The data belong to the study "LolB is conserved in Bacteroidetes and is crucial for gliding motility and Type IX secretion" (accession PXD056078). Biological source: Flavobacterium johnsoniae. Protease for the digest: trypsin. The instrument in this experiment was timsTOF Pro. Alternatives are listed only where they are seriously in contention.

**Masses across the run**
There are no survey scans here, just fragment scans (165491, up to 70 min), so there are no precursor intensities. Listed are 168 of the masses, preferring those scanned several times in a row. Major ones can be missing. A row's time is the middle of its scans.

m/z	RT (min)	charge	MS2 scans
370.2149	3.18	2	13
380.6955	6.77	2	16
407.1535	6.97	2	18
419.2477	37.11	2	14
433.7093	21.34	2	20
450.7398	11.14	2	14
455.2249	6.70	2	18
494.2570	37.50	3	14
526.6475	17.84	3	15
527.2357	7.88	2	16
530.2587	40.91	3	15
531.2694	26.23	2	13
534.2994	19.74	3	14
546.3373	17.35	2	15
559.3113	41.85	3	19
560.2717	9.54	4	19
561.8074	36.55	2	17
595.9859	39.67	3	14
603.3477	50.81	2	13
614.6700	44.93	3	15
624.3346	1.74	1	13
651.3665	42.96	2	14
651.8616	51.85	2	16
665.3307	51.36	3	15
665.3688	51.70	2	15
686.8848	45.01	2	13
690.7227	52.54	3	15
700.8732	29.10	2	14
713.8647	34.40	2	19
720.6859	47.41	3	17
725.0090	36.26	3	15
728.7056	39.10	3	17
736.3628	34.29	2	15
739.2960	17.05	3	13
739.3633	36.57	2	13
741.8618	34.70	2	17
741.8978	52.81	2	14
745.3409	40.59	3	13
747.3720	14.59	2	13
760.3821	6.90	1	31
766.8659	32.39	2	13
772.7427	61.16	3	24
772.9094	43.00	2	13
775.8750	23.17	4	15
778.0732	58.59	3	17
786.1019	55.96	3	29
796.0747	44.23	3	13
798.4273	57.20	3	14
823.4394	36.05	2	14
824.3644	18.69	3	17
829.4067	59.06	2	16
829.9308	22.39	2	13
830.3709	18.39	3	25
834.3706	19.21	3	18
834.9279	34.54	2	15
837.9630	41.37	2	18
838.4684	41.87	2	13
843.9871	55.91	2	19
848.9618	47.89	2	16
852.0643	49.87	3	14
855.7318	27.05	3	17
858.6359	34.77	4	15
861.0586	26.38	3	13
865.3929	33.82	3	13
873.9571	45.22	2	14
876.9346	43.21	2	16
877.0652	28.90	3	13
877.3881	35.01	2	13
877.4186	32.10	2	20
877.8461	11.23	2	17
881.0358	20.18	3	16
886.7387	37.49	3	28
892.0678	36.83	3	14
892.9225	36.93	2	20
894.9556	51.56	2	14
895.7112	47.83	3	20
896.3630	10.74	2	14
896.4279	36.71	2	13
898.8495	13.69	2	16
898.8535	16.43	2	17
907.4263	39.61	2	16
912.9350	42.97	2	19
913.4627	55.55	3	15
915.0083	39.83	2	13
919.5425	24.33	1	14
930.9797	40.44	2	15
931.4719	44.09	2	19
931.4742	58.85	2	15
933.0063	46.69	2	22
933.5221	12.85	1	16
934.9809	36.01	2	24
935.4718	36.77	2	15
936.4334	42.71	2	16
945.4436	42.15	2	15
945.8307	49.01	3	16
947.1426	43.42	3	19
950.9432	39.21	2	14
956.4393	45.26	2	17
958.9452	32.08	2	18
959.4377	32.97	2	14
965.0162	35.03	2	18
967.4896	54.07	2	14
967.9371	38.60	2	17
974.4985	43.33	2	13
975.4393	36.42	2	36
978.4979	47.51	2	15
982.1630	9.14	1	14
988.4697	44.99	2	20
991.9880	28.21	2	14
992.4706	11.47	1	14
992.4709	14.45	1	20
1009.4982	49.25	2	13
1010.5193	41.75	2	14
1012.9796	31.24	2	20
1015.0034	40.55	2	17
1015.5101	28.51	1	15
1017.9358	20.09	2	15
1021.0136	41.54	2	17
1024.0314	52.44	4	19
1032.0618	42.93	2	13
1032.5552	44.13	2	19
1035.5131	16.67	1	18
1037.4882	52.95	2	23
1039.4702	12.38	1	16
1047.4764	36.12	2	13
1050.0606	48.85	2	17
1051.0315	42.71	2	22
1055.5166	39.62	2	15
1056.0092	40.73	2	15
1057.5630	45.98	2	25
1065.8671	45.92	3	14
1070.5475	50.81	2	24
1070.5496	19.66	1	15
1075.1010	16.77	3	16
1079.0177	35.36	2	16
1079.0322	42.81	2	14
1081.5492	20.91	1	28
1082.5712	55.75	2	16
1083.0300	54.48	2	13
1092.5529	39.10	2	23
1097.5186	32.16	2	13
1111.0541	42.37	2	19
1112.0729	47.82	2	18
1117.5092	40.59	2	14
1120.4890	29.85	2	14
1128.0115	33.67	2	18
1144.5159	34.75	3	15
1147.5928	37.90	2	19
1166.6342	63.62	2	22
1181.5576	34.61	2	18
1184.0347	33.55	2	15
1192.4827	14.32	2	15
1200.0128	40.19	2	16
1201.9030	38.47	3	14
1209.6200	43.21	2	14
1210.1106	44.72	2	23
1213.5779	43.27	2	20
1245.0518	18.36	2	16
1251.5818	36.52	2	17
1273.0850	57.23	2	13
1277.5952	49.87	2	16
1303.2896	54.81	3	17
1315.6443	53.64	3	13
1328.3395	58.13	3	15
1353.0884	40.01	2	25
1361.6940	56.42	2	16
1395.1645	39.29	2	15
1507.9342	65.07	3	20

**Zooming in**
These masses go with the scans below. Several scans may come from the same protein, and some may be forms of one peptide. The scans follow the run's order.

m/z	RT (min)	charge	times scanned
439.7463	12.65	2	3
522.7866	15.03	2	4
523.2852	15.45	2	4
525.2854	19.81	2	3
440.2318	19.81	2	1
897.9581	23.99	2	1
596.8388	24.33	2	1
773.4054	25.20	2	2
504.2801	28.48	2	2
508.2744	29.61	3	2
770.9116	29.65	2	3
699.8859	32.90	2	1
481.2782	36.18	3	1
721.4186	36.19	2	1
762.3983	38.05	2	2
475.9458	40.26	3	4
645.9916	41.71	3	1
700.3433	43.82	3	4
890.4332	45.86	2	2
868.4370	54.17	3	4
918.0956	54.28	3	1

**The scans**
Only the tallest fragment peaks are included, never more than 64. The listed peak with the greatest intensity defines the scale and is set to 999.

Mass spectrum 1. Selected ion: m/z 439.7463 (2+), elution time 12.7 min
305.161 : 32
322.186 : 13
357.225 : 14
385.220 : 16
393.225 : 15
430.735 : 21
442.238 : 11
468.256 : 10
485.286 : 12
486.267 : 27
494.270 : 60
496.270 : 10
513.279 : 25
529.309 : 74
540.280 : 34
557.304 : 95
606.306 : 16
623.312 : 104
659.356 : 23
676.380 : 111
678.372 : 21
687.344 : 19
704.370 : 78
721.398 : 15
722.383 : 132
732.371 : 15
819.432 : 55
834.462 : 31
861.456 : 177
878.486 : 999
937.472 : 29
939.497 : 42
Sequence: RVETAFR - 99%
Source protein: Succinate--CoA ligase [ADP-forming] subunit beta (sucC, A5FHX8)
What each peak is:
mz,ion
322.19,y2
393.23,y3
494.27,y4
623.31,y5
722.38,y6
385.22,b3
486.27,b4
557.30,b5
704.37,b6
305.16,y2-NH3
468.26,b4-H2O
540.28,b5-NH3
687.34,b6-NH3
357.23,a3
529.31,a5
676.38,a6
430.74,prec-H2O++
878.49,prec

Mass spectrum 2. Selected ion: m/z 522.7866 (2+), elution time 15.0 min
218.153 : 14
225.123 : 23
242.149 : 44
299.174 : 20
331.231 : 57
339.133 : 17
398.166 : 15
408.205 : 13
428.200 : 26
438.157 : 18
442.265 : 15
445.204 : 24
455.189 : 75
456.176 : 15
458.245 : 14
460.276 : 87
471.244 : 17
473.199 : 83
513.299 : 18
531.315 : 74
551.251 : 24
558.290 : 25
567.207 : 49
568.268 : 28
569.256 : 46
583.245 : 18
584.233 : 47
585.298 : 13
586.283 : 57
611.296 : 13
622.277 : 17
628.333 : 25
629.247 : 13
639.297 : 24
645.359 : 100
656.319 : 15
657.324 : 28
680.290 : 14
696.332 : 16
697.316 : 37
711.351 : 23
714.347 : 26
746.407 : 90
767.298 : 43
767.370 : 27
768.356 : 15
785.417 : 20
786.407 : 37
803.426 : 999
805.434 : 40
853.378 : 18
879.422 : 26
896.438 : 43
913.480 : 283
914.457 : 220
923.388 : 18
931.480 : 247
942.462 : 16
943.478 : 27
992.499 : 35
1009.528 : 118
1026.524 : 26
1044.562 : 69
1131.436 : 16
Sequence: LQGTNAEIAK - 99%
Source protein: Succinate--CoA ligase [ADP-forming] subunit beta (sucC, A5FHX8)
What each peak is:
mz,ion
218.15,y2
331.23,y3
460.28,y4
531.32,y5
645.36,y6
746.41,y7
803.43,y8
931.48,y9
242.15,b2
299.17,b3
585.30,b6
714.35,b7
442.27,y4-H2O
513.30,y5-H2O
628.33,y6-NH3
785.42,y8-H2O
786.41,y8-NH3
913.48,y9-H2O
914.46,y9-NH3
225.12,b2-NH3
568.27,b6-NH3
696.33,b7-H2O
697.32,b7-NH3

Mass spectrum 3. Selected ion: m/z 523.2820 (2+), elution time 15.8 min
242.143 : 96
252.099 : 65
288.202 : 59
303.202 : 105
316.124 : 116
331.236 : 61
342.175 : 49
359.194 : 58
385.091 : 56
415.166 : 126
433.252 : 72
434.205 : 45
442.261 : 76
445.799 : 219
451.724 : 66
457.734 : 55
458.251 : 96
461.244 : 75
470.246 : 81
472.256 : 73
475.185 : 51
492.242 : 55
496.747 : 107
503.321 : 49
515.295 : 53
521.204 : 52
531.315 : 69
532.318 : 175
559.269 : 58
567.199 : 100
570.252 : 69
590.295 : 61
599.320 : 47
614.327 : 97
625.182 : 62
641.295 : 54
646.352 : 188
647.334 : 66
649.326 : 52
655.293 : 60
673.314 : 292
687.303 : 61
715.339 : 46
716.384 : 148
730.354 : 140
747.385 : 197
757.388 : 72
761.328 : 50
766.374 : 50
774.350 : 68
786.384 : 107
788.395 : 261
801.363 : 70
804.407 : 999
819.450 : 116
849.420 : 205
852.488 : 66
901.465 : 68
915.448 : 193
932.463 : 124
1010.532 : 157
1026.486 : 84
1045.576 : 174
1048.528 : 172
Compared with scan 2, this peptide measures about 0.99 Da heavier. Recurring here: that scan's y3 and y5. Moved by the same mass: that scan's b7 to 715.34, y6 to 646.35, y7 to 747.39, y8 to 804.41, y9 to 932.46.
Sequence: LQGTN(deam)AEIAK - 98%
Source protein: Succinate--CoA ligase [ADP-forming] subunit beta (sucC, A5FHX8)
What each peak is:
mz,ion
331.24,y3
531.32,y5
646.35,y6
747.39,y7
804.41,y8
932.46,y9
715.34,b7
442.26,y4-H2O
730.35,y7-NH3
786.38,y8-H2O
915.45,y9-NH3
457.73,y9-H2O++

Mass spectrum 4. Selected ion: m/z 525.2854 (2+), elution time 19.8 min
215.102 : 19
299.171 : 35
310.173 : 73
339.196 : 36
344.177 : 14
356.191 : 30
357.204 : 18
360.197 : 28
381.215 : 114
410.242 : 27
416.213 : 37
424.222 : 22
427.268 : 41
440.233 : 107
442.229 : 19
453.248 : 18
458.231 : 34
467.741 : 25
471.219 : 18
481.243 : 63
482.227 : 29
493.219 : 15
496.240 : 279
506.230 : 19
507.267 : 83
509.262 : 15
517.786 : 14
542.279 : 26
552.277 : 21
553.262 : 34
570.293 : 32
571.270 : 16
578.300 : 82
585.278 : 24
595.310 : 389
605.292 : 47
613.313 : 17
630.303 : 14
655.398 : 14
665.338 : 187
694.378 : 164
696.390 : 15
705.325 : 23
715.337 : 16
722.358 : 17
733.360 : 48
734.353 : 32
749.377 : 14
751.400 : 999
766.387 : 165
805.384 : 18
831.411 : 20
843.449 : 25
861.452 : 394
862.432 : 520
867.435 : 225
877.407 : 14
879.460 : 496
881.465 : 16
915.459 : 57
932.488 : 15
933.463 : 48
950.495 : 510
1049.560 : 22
Sequence: VAQGVVDAYK - 99%
Source protein: Succinate--CoA ligase [ADP-forming] subunit beta (sucC, A5FHX8)
What each peak is:
mz,ion
310.17,y2
381.22,y3
496.24,y4
595.31,y5
694.38,y6
751.40,y7
879.46,y8
440.23,y8++
950.50,y9
299.17,b3
356.19,b4
861.45,y8-H2O
862.43,y8-NH3
932.49,y9-H2O
933.46,y9-NH3
1049.56,prec
215.10,int(VD)

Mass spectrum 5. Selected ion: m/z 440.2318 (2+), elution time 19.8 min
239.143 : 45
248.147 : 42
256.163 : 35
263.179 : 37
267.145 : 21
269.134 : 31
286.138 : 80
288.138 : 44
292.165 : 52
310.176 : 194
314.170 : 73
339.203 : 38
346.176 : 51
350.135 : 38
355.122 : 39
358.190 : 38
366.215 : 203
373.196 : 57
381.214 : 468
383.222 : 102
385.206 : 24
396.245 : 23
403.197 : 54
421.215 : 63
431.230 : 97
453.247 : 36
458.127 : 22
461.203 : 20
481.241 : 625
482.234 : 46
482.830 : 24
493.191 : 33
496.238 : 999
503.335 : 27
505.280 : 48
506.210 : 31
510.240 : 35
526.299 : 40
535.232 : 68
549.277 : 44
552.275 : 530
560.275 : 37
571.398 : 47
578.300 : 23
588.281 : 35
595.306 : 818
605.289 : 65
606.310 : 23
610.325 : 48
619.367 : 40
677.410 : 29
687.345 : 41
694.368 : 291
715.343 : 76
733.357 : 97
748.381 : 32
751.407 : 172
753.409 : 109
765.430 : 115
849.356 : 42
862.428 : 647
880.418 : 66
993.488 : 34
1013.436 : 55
Relative to scan 4, this peptide measures about 170.11 Da lighter. Recurring here: scan 4's y2, y3, y4, y5, y6 and y7.
Sequence: QGVVDAYK - 99%
Source protein: Succinate--CoA ligase [ADP-forming] subunit beta (sucC, A5FHX8)
What each peak is:
mz,ion
310.18,y2
381.21,y3
496.24,y4
595.31,y5
694.37,y6
751.41,y7
733.36,b7
292.17,y2-H2O
267.15,b3-H2O
366.22,b4-H2O
481.24,b5-H2O
482.23,b5-NH3
552.28,b6-H2O
715.34,b7-H2O
431.23,prec-H2O++
256.16,int(GVV)
286.14,int(VDA)
314.17,int(VVD)
350.14,int(DAY)
385.21,int(VVDA)

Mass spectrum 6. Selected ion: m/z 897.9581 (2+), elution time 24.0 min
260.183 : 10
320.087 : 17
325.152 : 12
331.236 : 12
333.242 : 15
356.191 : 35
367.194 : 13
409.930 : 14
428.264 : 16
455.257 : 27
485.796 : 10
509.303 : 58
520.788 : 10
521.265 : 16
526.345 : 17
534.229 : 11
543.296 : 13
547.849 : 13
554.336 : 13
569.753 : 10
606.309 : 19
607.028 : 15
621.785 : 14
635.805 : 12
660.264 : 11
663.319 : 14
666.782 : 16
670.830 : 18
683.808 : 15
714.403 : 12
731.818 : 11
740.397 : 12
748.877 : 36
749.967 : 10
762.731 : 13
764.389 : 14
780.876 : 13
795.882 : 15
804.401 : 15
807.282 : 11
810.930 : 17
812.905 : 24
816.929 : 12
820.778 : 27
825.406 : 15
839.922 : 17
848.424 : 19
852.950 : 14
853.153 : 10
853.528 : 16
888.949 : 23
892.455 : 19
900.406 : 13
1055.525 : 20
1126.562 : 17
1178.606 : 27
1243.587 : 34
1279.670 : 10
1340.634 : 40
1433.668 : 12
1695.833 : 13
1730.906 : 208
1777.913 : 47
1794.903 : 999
Relative to scan 4, the neutral mass is about 745.35 Da heavier. Shared peaks include scan 4's b4. Moved by the same mass, divided by the ion's charge: that scan's y2 to 1055.53 (y9 here), y3 to 1126.56 (y10 here), y5 to 1340.63 (y12 here), y8++ to 812.91 (y15++ here), y9 to 1695.83 (y16 here).
Sequence: VAQGVVDAYKNM(ox)GDAIK - 99%
Source protein: Succinate--CoA ligase [ADP-forming] subunit beta (sucC, A5FHX8)
What each peak is:
mz,ion
331.24,y3
892.46,y8
1055.53,y9
1126.56,y10
1340.63,y12
670.83,y12++
748.88,y14++
812.91,y15++
1695.83,y16
848.42,y16++
356.19,b4
455.26,b5
554.34,b6
740.40,b8
804.40,y15-NH3++
839.92,y16-NH3++
888.95,prec-H2O++
1794.90,prec

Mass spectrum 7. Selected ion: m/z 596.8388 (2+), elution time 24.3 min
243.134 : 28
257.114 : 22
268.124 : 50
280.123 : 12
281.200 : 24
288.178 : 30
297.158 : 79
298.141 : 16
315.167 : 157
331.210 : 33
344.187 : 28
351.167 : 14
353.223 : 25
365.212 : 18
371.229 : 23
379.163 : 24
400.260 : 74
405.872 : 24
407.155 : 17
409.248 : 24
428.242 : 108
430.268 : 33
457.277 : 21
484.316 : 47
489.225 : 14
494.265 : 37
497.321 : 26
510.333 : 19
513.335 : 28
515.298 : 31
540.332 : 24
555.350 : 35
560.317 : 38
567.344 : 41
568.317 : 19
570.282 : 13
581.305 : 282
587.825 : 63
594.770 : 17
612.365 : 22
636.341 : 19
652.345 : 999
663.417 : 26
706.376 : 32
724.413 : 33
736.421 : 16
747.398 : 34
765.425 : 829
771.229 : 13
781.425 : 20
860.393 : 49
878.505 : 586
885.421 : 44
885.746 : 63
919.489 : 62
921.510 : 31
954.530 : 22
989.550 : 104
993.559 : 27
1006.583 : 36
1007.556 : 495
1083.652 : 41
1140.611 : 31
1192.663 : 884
Sequence: GKEILASYGVR - 99%
Source protein: Succinate--CoA ligase [ADP-forming] subunit beta (sucC, A5FHX8)
What each peak is:
mz,ion
331.21,y3
494.27,y4
581.31,y5
652.35,y6
765.43,y7
878.51,y8
1007.56,y9
568.32,y10++
315.17,b3
428.24,b4
612.37,b6
919.49,b9
989.55,y9-H2O
297.16,b3-H2O
298.14,b3-NH3
587.83,prec-H2O++
1192.66,prec
243.13,int(EI)
371.23,int(KEI)
379.16,int(ASYG)
484.32,int(KEIL)

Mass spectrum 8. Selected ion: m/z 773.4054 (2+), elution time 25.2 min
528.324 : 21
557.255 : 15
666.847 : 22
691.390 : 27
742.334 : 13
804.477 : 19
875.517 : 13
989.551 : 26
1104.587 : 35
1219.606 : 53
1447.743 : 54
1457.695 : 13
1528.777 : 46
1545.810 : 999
Sequence: VNIDDNALYRQPK - 99%
Source protein: Succinate--CoA ligase [ADP-forming] subunit beta (sucC, A5FHX8)
What each peak is:
mz,ion
528.32,y4
691.39,y5
804.48,y6
875.52,y7
989.55,y8
1104.59,y9
1219.61,y10
666.85,y11++
557.26,b5
742.33,b7
1545.81,prec

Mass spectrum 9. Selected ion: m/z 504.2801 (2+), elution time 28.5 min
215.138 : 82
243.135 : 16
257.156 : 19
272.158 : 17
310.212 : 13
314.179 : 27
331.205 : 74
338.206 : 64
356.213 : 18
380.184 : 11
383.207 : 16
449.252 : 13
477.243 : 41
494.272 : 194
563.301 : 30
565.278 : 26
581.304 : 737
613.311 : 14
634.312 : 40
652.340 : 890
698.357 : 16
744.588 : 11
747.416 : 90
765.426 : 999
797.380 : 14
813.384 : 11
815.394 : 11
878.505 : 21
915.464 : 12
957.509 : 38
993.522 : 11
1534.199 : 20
Compared with scan 7, the neutral mass is about 185.12 Da lighter. Recurring here: scan 7's y3, y4, y5, y6, y7 and y8.
Sequence: EILASYGVR - 99%
Source protein: Succinate--CoA ligase [ADP-forming] subunit beta (sucC, A5FHX8)
What each peak is:
mz,ion
331.21,y3
494.27,y4
581.30,y5
652.34,y6
765.43,y7
878.51,y8
243.14,b2
356.21,b3
257.16,y2-NH3
314.18,y3-NH3
477.24,y4-NH3
563.30,y5-H2O
747.42,y7-H2O
338.21,b3-H2O
215.14,a2
272.16,int(LAS)

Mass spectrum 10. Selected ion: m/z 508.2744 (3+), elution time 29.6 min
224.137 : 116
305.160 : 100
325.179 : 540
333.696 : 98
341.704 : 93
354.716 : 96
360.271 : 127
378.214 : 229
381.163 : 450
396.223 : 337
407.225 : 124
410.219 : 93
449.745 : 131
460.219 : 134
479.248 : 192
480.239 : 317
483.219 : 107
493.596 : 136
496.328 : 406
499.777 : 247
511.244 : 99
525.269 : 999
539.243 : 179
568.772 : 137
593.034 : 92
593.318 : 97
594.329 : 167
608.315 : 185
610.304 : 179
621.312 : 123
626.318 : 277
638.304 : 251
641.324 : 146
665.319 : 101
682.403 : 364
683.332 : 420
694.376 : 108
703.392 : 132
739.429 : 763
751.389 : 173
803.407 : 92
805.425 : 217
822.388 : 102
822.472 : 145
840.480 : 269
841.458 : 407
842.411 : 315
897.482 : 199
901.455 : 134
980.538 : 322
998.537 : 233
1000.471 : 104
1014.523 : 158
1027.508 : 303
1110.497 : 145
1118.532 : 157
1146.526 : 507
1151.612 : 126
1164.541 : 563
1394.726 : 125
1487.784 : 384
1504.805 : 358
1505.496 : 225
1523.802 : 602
Sequence: QLT(-h2o)AETGTGWHVIK - 75%; QLTAE(-h2o)TGTGWHVIK - 10%
Source protein: Succinate--CoA ligase [ADP-forming] subunit beta (sucC, A5FHX8)
What each peak is for the leading candidate:
mz,ion
496.33,y4
682.40,y5
341.70,y5++
739.43,y6
840.48,y7
897.48,y8
998.54,y9
499.78,y9++
641.32,y12++
1394.73,y13
396.22,b4
525.27,b5
626.32,b6
683.33,b7
1164.54,b11
822.47,y7-H2O
980.54,y9-H2O
224.14,b2-H2O
378.21,b4-H2O
608.32,b6-H2O
665.32,b7-H2O
1146.53,b11-H2O
381.16,int(GWH)

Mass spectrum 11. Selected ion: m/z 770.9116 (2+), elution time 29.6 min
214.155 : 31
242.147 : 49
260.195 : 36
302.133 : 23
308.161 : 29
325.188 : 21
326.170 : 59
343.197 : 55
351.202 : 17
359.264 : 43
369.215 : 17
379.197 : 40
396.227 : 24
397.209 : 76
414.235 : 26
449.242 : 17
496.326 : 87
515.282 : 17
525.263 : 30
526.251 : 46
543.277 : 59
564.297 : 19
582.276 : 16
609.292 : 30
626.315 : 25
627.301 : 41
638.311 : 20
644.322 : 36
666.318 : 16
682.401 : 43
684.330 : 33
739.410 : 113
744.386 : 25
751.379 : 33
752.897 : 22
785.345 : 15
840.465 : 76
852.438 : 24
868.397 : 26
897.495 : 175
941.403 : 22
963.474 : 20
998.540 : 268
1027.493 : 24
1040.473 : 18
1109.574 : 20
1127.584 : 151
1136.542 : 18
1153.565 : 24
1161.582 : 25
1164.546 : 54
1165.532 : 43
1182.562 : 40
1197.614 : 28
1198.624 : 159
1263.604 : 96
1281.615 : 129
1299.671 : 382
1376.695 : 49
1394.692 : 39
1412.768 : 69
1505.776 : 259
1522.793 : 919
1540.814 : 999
Sequence: QLTAETGTGWHVIK - 99%
Source protein: Succinate--CoA ligase [ADP-forming] subunit beta (sucC, A5FHX8)
What each peak is:
mz,ion
260.20,y2
359.26,y3
496.33,y4
682.40,y5
840.47,y7
897.50,y8
449.24,y8++
998.54,y9
1127.58,y10
564.30,y10++
1198.62,y11
1299.67,y12
1412.77,y13
242.15,b2
343.20,b3
414.24,b4
543.28,b5
644.32,b6
1182.56,b11
1281.62,b12
1394.69,b13
1109.57,y10-H2O
325.19,b3-H2O
326.17,b3-NH3
396.23,b4-H2O
397.21,b4-NH3
525.26,b5-H2O
526.25,b5-NH3
626.32,b6-H2O
627.30,b6-NH3
684.33,b7-NH3
1027.49,b10-H2O
1164.55,b11-H2O
1165.53,b11-NH3
1263.60,b12-H2O
1376.70,b13-H2O
214.16,a2
515.28,a5
1540.81,prec
302.13,int(TAE)

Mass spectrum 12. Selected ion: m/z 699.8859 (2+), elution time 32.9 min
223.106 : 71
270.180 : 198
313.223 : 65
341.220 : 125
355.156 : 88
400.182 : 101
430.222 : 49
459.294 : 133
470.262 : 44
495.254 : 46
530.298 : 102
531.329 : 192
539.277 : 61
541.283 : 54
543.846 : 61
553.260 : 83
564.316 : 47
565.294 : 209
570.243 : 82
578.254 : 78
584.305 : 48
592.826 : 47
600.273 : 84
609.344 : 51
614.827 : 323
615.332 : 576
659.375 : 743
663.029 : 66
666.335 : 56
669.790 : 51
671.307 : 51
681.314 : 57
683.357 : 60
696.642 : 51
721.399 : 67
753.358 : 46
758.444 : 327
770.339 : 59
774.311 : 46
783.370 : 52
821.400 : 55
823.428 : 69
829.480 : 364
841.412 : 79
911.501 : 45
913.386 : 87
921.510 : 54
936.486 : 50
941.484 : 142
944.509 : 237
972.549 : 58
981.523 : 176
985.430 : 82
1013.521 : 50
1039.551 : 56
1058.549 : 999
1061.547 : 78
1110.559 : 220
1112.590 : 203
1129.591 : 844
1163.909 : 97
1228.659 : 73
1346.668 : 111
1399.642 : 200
Sequence: GIVANN(deam)AVEAVAAAK - 98%
Source protein: Succinate--CoA ligase [ADP-forming] subunit beta (sucC, A5FHX8)
What each peak is:
mz,ion
459.29,y5
659.38,y7
758.44,y8
829.48,y9
944.51,y10
1058.55,y11
1129.59,y12
565.29,y12++
1228.66,y13
614.83,y13++
270.18,b3
341.22,b4
1039.55,b11
553.26,b6-NH3
313.22,a4
400.18,int(VANN(deam))

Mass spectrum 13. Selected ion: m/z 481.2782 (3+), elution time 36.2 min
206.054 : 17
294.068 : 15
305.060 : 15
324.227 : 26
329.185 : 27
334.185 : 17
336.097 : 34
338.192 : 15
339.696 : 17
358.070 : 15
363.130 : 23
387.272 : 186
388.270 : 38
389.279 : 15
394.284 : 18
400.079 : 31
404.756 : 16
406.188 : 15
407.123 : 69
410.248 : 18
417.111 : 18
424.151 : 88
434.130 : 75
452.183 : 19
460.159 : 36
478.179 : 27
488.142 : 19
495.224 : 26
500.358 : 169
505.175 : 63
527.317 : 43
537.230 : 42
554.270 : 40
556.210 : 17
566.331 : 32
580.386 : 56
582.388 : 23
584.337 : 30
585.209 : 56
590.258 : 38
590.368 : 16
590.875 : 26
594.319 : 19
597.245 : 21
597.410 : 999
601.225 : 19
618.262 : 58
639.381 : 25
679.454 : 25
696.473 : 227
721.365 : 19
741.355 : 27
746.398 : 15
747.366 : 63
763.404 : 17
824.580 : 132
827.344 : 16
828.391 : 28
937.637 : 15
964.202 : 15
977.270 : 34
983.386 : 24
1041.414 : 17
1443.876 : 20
Sequence: NM(ox)GDAIKVPIIVR - 99%
Source protein: Succinate--CoA ligase [ADP-forming] subunit beta (sucC, A5FHX8)
What each peak is:
mz,ion
387.27,y3
500.36,y4
597.41,y5
696.47,y6
824.58,y7
937.64,y8
590.88,y11++
434.13,b4
505.18,b5
618.26,b6
580.39,y5-NH3
679.45,y6-NH3
417.11,b4-NH3
488.14,b5-NH3
601.23,b6-NH3
828.39,b8-NH3
590.26,a6
324.23,int(PII)

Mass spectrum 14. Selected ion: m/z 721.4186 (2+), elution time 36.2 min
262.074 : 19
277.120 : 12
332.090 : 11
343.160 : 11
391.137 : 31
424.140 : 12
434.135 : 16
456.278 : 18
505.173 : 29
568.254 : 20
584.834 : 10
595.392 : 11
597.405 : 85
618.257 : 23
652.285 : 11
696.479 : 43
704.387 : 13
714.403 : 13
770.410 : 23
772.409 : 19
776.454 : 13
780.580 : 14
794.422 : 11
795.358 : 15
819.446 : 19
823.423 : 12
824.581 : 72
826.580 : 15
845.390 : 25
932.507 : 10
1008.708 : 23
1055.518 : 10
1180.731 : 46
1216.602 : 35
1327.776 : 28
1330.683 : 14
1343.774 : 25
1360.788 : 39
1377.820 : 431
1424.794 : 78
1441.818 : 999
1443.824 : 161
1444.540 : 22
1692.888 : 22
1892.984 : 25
Same neutral mass as scan 13, at another charge and at about the same time. Recurring here: scan 13's b4, b5, b6, y5, y6 and y7.
Sequence: NM(ox)GDAIKVPIIVR - 90%
Source protein: Succinate--CoA ligase [ADP-forming] subunit beta (sucC, A5FHX8)
What each peak is:
mz,ion
597.41,y5
696.48,y6
824.58,y7
1008.71,y9
1180.73,y11
1327.78,y12
434.14,b4
505.17,b5
618.26,b6
584.83,b11++
1441.82,prec

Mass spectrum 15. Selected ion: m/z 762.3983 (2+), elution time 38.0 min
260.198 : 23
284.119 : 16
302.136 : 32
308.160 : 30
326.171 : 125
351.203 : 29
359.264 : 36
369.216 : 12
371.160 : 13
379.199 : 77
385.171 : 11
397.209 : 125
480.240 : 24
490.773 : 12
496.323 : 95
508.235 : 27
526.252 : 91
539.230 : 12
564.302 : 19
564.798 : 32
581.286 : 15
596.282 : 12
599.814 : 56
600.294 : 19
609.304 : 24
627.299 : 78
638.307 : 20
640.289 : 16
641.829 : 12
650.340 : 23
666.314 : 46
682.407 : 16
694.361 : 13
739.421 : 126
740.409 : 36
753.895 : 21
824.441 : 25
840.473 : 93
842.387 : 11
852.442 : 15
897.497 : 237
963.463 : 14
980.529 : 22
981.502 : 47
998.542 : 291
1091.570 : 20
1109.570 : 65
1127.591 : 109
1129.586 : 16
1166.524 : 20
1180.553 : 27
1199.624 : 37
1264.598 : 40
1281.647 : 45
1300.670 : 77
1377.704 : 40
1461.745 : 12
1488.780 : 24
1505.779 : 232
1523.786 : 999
Relative to scan 11, the neutral mass is about 17.03 Da lighter. The peaks in common include that scan's y3, y4, y5, y7, y8, y9, y10 and y10++. Moved by the same mass: scan 11's b3 to 326.17, b4 to 397.21, b5 to 526.25, b6 to 627.30, b12 to 1264.60.
Sequence: (pyro)-QLTAETGTGWHVIK - 99%
Source protein: Succinate--CoA ligase [ADP-forming] subunit beta (sucC, A5FHX8)
What each peak is:
mz,ion
260.20,y2
359.26,y3
496.32,y4
682.41,y5
739.42,y6
840.47,y7
897.50,y8
998.54,y9
1127.59,y10
564.30,y10++
599.81,y11++
650.34,y12++
326.17,b3
397.21,b4
526.25,b5
627.30,b6
842.39,b9
1264.60,b12
1377.70,b13
980.53,y9-H2O
981.50,y9-NH3
490.77,y9-H2O++
1109.57,y10-H2O
1281.65,y12-H2O
641.83,y12-NH3++
308.16,b3-H2O
379.20,b4-H2O
508.24,b5-H2O
666.31,b7-H2O
369.22,a4
753.90,prec-NH3++
1523.79,prec
302.14,int(TAE)
480.24,int(GWHV)

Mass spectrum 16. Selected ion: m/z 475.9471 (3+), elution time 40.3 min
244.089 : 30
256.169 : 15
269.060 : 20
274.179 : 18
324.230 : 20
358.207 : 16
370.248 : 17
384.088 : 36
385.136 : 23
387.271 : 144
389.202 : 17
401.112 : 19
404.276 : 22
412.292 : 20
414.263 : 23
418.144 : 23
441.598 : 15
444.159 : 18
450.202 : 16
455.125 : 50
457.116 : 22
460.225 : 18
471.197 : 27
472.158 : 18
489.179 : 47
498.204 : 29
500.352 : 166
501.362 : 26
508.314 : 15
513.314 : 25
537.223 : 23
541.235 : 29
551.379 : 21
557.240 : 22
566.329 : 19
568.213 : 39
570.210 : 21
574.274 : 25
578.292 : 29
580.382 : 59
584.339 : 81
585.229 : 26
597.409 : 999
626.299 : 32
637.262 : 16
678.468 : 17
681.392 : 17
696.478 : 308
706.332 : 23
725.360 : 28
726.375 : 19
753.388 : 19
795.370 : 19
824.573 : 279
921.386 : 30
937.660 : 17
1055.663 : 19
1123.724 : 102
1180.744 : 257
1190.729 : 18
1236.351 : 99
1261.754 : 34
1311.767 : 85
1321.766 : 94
Relative to scan 13, the neutral mass is about 15.99 Da lighter. Shared peaks include that scan's y3, y4, y5, y6 and y7. Shifted by that mass: scan 13's b4 to 418.14, b5 to 489.18.
Sequence: NMGDAIKVPIIVR - 99%
Source protein: Succinate--CoA ligase [ADP-forming] subunit beta (sucC, A5FHX8)
What each peak is:
mz,ion
387.27,y3
500.35,y4
597.41,y5
696.48,y6
824.57,y7
937.66,y8
1123.72,y10
1180.74,y11
1311.77,y12
418.14,b4
489.18,b5
370.25,y3-NH3
580.38,y5-NH3
404.28,y7-NH3++
401.11,b4-NH3
472.16,b5-NH3
585.23,b6-NH3
324.23,int(PII)
412.29,int(AIKV)

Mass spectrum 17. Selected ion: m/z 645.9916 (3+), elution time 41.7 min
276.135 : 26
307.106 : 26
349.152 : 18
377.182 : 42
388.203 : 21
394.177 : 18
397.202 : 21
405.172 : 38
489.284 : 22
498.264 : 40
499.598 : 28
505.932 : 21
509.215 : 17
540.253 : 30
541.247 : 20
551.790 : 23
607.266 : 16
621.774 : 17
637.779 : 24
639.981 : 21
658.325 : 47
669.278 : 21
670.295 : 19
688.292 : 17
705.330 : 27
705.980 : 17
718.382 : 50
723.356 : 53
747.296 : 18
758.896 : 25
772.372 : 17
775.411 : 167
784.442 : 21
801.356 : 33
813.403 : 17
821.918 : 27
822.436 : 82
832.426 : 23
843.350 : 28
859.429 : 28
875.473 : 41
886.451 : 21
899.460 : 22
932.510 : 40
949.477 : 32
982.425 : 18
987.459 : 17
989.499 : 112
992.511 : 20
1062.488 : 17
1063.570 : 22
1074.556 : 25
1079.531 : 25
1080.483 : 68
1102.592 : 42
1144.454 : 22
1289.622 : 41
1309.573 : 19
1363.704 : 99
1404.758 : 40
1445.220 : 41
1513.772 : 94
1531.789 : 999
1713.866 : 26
Sequence: AGFEPANFLDVGGTADAKR - 99%
Source protein: Succinate--CoA ligase [ADP-forming] subunit beta (sucC, A5FHX8)
What each peak is:
mz,ion
489.28,y4
718.38,y7
775.41,y8
388.20,y8++
989.50,y10
1102.59,y11
551.79,y11++
1363.70,y13
1531.79,y15
276.14,b3
405.17,b4
1062.49,b10
1513.77,y15-H2O
821.92,y16-H2O++
670.30,b7-NH3
377.18,a4
639.98,prec-H2O+++

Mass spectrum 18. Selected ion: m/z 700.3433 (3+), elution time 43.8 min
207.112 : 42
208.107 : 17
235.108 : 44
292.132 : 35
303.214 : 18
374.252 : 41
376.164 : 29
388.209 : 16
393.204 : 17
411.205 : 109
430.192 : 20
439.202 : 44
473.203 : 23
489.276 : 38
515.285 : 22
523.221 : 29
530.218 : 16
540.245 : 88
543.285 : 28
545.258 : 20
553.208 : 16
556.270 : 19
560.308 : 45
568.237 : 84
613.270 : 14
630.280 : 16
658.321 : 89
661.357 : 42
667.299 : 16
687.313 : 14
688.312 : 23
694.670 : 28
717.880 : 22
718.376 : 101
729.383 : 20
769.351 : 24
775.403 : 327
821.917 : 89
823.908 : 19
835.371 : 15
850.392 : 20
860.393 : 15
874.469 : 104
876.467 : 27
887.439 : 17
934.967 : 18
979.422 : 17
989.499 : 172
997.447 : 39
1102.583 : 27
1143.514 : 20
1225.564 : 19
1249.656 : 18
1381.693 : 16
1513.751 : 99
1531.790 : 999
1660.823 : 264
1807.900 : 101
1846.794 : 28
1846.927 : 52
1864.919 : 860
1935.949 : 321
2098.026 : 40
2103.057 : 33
Against scan 17, this peptide measures about 163.06 Da heavier. Shared peaks include scan 17's y4, y7, y8, y8++, y10, y11 and y15. Shifted by that mass: that scan's b4 to 568.24 (b5 here), b10 to 1225.56 (b11 here).
Sequence: YAGFEPANFLDVGGTADAKR - 99%
Source protein: Succinate--CoA ligase [ADP-forming] subunit beta (sucC, A5FHX8)
What each peak is:
mz,ion
303.21,y2
374.25,y3
489.28,y4
560.31,y5
661.36,y6
718.38,y7
775.40,y8
388.21,y8++
874.47,y9
989.50,y10
1102.58,y11
1249.66,y12
717.88,y14++
1531.79,y15
1660.82,y16
1807.90,y17
1864.92,y18
1935.95,y19
235.11,b2
292.13,b3
439.20,b4
568.24,b5
997.45,b9
1225.56,b11
543.29,y5-NH3
1513.75,y15-H2O
821.92,y16-H2O++
1846.93,y18-H2O
979.42,b9-H2O
207.11,a2
411.21,a4
540.25,a5
694.67,prec-NH3+++
658.32,int(PANFLD)

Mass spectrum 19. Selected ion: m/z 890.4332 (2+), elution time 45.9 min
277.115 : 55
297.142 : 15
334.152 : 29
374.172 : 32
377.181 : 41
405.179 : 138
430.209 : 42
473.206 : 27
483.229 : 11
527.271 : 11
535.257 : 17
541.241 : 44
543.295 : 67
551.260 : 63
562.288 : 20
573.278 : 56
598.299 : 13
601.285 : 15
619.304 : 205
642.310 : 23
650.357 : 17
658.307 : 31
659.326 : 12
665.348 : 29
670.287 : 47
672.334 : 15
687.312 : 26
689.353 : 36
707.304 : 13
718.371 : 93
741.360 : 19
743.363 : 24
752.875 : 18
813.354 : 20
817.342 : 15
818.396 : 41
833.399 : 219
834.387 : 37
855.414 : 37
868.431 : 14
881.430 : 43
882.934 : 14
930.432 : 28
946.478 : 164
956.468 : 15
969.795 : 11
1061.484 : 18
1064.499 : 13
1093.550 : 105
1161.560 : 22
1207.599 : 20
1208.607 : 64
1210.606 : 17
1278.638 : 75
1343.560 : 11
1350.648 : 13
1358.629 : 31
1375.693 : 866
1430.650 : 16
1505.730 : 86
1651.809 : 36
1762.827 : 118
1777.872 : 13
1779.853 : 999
Relative to scan 17, this peptide measures about 156.10 Da lighter. Recurring here: scan 17's b4. Moved by the same mass: scan 17's y7 to 562.29 (y6 here), y8 to 619.30 (y7 here), y10 to 833.40 (y9 here), y11 to 946.48 (y10 here), y13 to 1207.60 (y12 here).
Sequence: AGFEPANFLDVGGTADAK - 99%
Source protein: Succinate--CoA ligase [ADP-forming] subunit beta (sucC, A5FHX8)
What each peak is:
mz,ion
562.29,y6
619.30,y7
718.37,y8
833.40,y9
946.48,y10
1093.55,y11
1207.60,y12
1278.64,y13
1375.69,y14
752.88,y15++
1651.81,y16
405.18,b4
573.28,b6
687.31,b7
834.39,b8
1161.56,b11
601.29,y7-H2O
670.29,b7-NH3
817.34,b8-NH3
930.43,b9-NH3
1358.63,b14-H2O
1430.65,b15-NH3
377.18,a4
881.43,prec-H2O++
1779.85,prec
374.17,int(FEP)
430.21,int(PANF)
543.30,int(PANFL)

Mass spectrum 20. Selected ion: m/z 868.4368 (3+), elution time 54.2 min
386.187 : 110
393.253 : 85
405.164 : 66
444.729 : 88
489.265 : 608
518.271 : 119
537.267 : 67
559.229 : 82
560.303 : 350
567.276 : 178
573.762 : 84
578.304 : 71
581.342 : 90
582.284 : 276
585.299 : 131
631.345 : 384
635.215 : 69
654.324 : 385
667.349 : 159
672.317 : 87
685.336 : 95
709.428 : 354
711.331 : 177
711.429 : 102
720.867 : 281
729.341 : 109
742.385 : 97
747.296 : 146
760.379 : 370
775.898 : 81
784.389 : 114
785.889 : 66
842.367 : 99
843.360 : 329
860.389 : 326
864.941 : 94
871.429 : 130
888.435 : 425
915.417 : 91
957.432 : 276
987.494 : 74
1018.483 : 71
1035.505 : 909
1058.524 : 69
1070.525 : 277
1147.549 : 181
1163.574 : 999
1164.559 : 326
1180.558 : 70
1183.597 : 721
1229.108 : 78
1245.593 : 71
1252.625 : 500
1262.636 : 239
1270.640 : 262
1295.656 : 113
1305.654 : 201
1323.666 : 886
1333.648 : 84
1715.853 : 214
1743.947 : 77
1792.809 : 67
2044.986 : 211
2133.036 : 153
Sequence: ELIDNSGMPILSAVQFQEAADQVK - 99%
Source protein: Succinate--CoA ligase [ADP-forming] subunit beta (sucC, A5FHX8)
What each peak is:
mz,ion
489.27,y4
560.30,y5
631.35,y6
760.38,y7
888.44,y8
444.73,y8++
1035.51,y9
1163.57,y10
582.28,y10++
1262.64,y11
667.35,y12++
1743.95,y16
2133.04,y20
585.30,b5
672.32,b6
729.34,b7
860.39,b8
957.43,b9
1070.53,b10
1183.60,b11
1270.64,b12
1715.85,b16
742.39,y7-H2O
871.43,y8-NH3
1018.48,y9-NH3
1245.59,y11-NH3
1058.52,y20-NH3++
1229.11,y23-NH3++
567.28,b5-H2O
711.33,b7-H2O
842.37,b8-H2O
843.36,b8-NH3
1252.63,b12-H2O
1323.67,b13-H2O

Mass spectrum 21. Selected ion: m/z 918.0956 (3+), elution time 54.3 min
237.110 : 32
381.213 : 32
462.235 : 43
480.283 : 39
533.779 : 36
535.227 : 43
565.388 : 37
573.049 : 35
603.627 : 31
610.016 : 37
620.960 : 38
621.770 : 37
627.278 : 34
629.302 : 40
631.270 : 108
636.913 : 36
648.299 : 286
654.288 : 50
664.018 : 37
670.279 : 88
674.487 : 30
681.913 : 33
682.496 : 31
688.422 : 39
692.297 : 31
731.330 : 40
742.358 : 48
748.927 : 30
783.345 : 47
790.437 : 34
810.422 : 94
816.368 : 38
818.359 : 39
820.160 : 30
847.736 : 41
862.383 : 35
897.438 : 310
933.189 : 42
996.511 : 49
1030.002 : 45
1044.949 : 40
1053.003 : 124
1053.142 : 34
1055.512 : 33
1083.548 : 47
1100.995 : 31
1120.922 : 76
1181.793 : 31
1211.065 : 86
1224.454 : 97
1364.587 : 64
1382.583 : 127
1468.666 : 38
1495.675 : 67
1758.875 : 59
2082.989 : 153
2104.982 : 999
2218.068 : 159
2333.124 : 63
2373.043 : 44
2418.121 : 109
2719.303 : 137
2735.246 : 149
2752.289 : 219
Sequence: no reliable match

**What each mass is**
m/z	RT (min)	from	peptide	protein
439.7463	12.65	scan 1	RVETAFR	sucC
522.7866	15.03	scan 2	LQGTNAEIAK	sucC
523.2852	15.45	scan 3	LQGTN(deam)AEIAK	sucC
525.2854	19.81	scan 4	VAQGVVDAYK	sucC
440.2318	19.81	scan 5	QGVVDAYK	sucC
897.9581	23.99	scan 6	VAQGVVDAYKNM(ox)GDAIK	sucC
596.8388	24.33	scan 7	GKEILASYGVR	sucC
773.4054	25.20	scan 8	VNIDDNALYRQPK	sucC
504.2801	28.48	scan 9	EILASYGVR	sucC
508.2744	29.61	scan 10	QLT(-h2o)AETGTGWHVIK (site uncertain)	sucC
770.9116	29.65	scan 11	QLTAETGTGWHVIK	sucC
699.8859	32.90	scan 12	GIVANN(deam)AVEAVAAAK	sucC
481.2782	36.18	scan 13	NM(ox)GDAIKVPIIVR	sucC
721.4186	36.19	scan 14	NM(ox)GDAIKVPIIVR	sucC
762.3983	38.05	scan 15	(pyro)-QLTAETGTGWHVIK	sucC
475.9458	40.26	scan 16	NMGDAIKVPIIVR	sucC
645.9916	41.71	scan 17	AGFEPANFLDVGGTADAKR	sucC
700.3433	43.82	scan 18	YAGFEPANFLDVGGTADAKR	sucC
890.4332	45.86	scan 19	AGFEPANFLDVGGTADAK	sucC
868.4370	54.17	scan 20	ELIDNSGMPILSAVQFQEAADQVK	sucC
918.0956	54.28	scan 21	not assigned	-

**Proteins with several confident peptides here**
- Scans 1, 2, 3, 4, 5, 6, 7, 8, 9, 10, 11, 12, 13, 14, 15, 16, 17, 18, 19 and 20: 15 peptides of Succinate--CoA ligase [ADP-forming] subunit beta (sucC, A5FHX8). These scans cover residues 8-18, 22-50, 225-237, 287-312 and 337-393 of its 397 residues.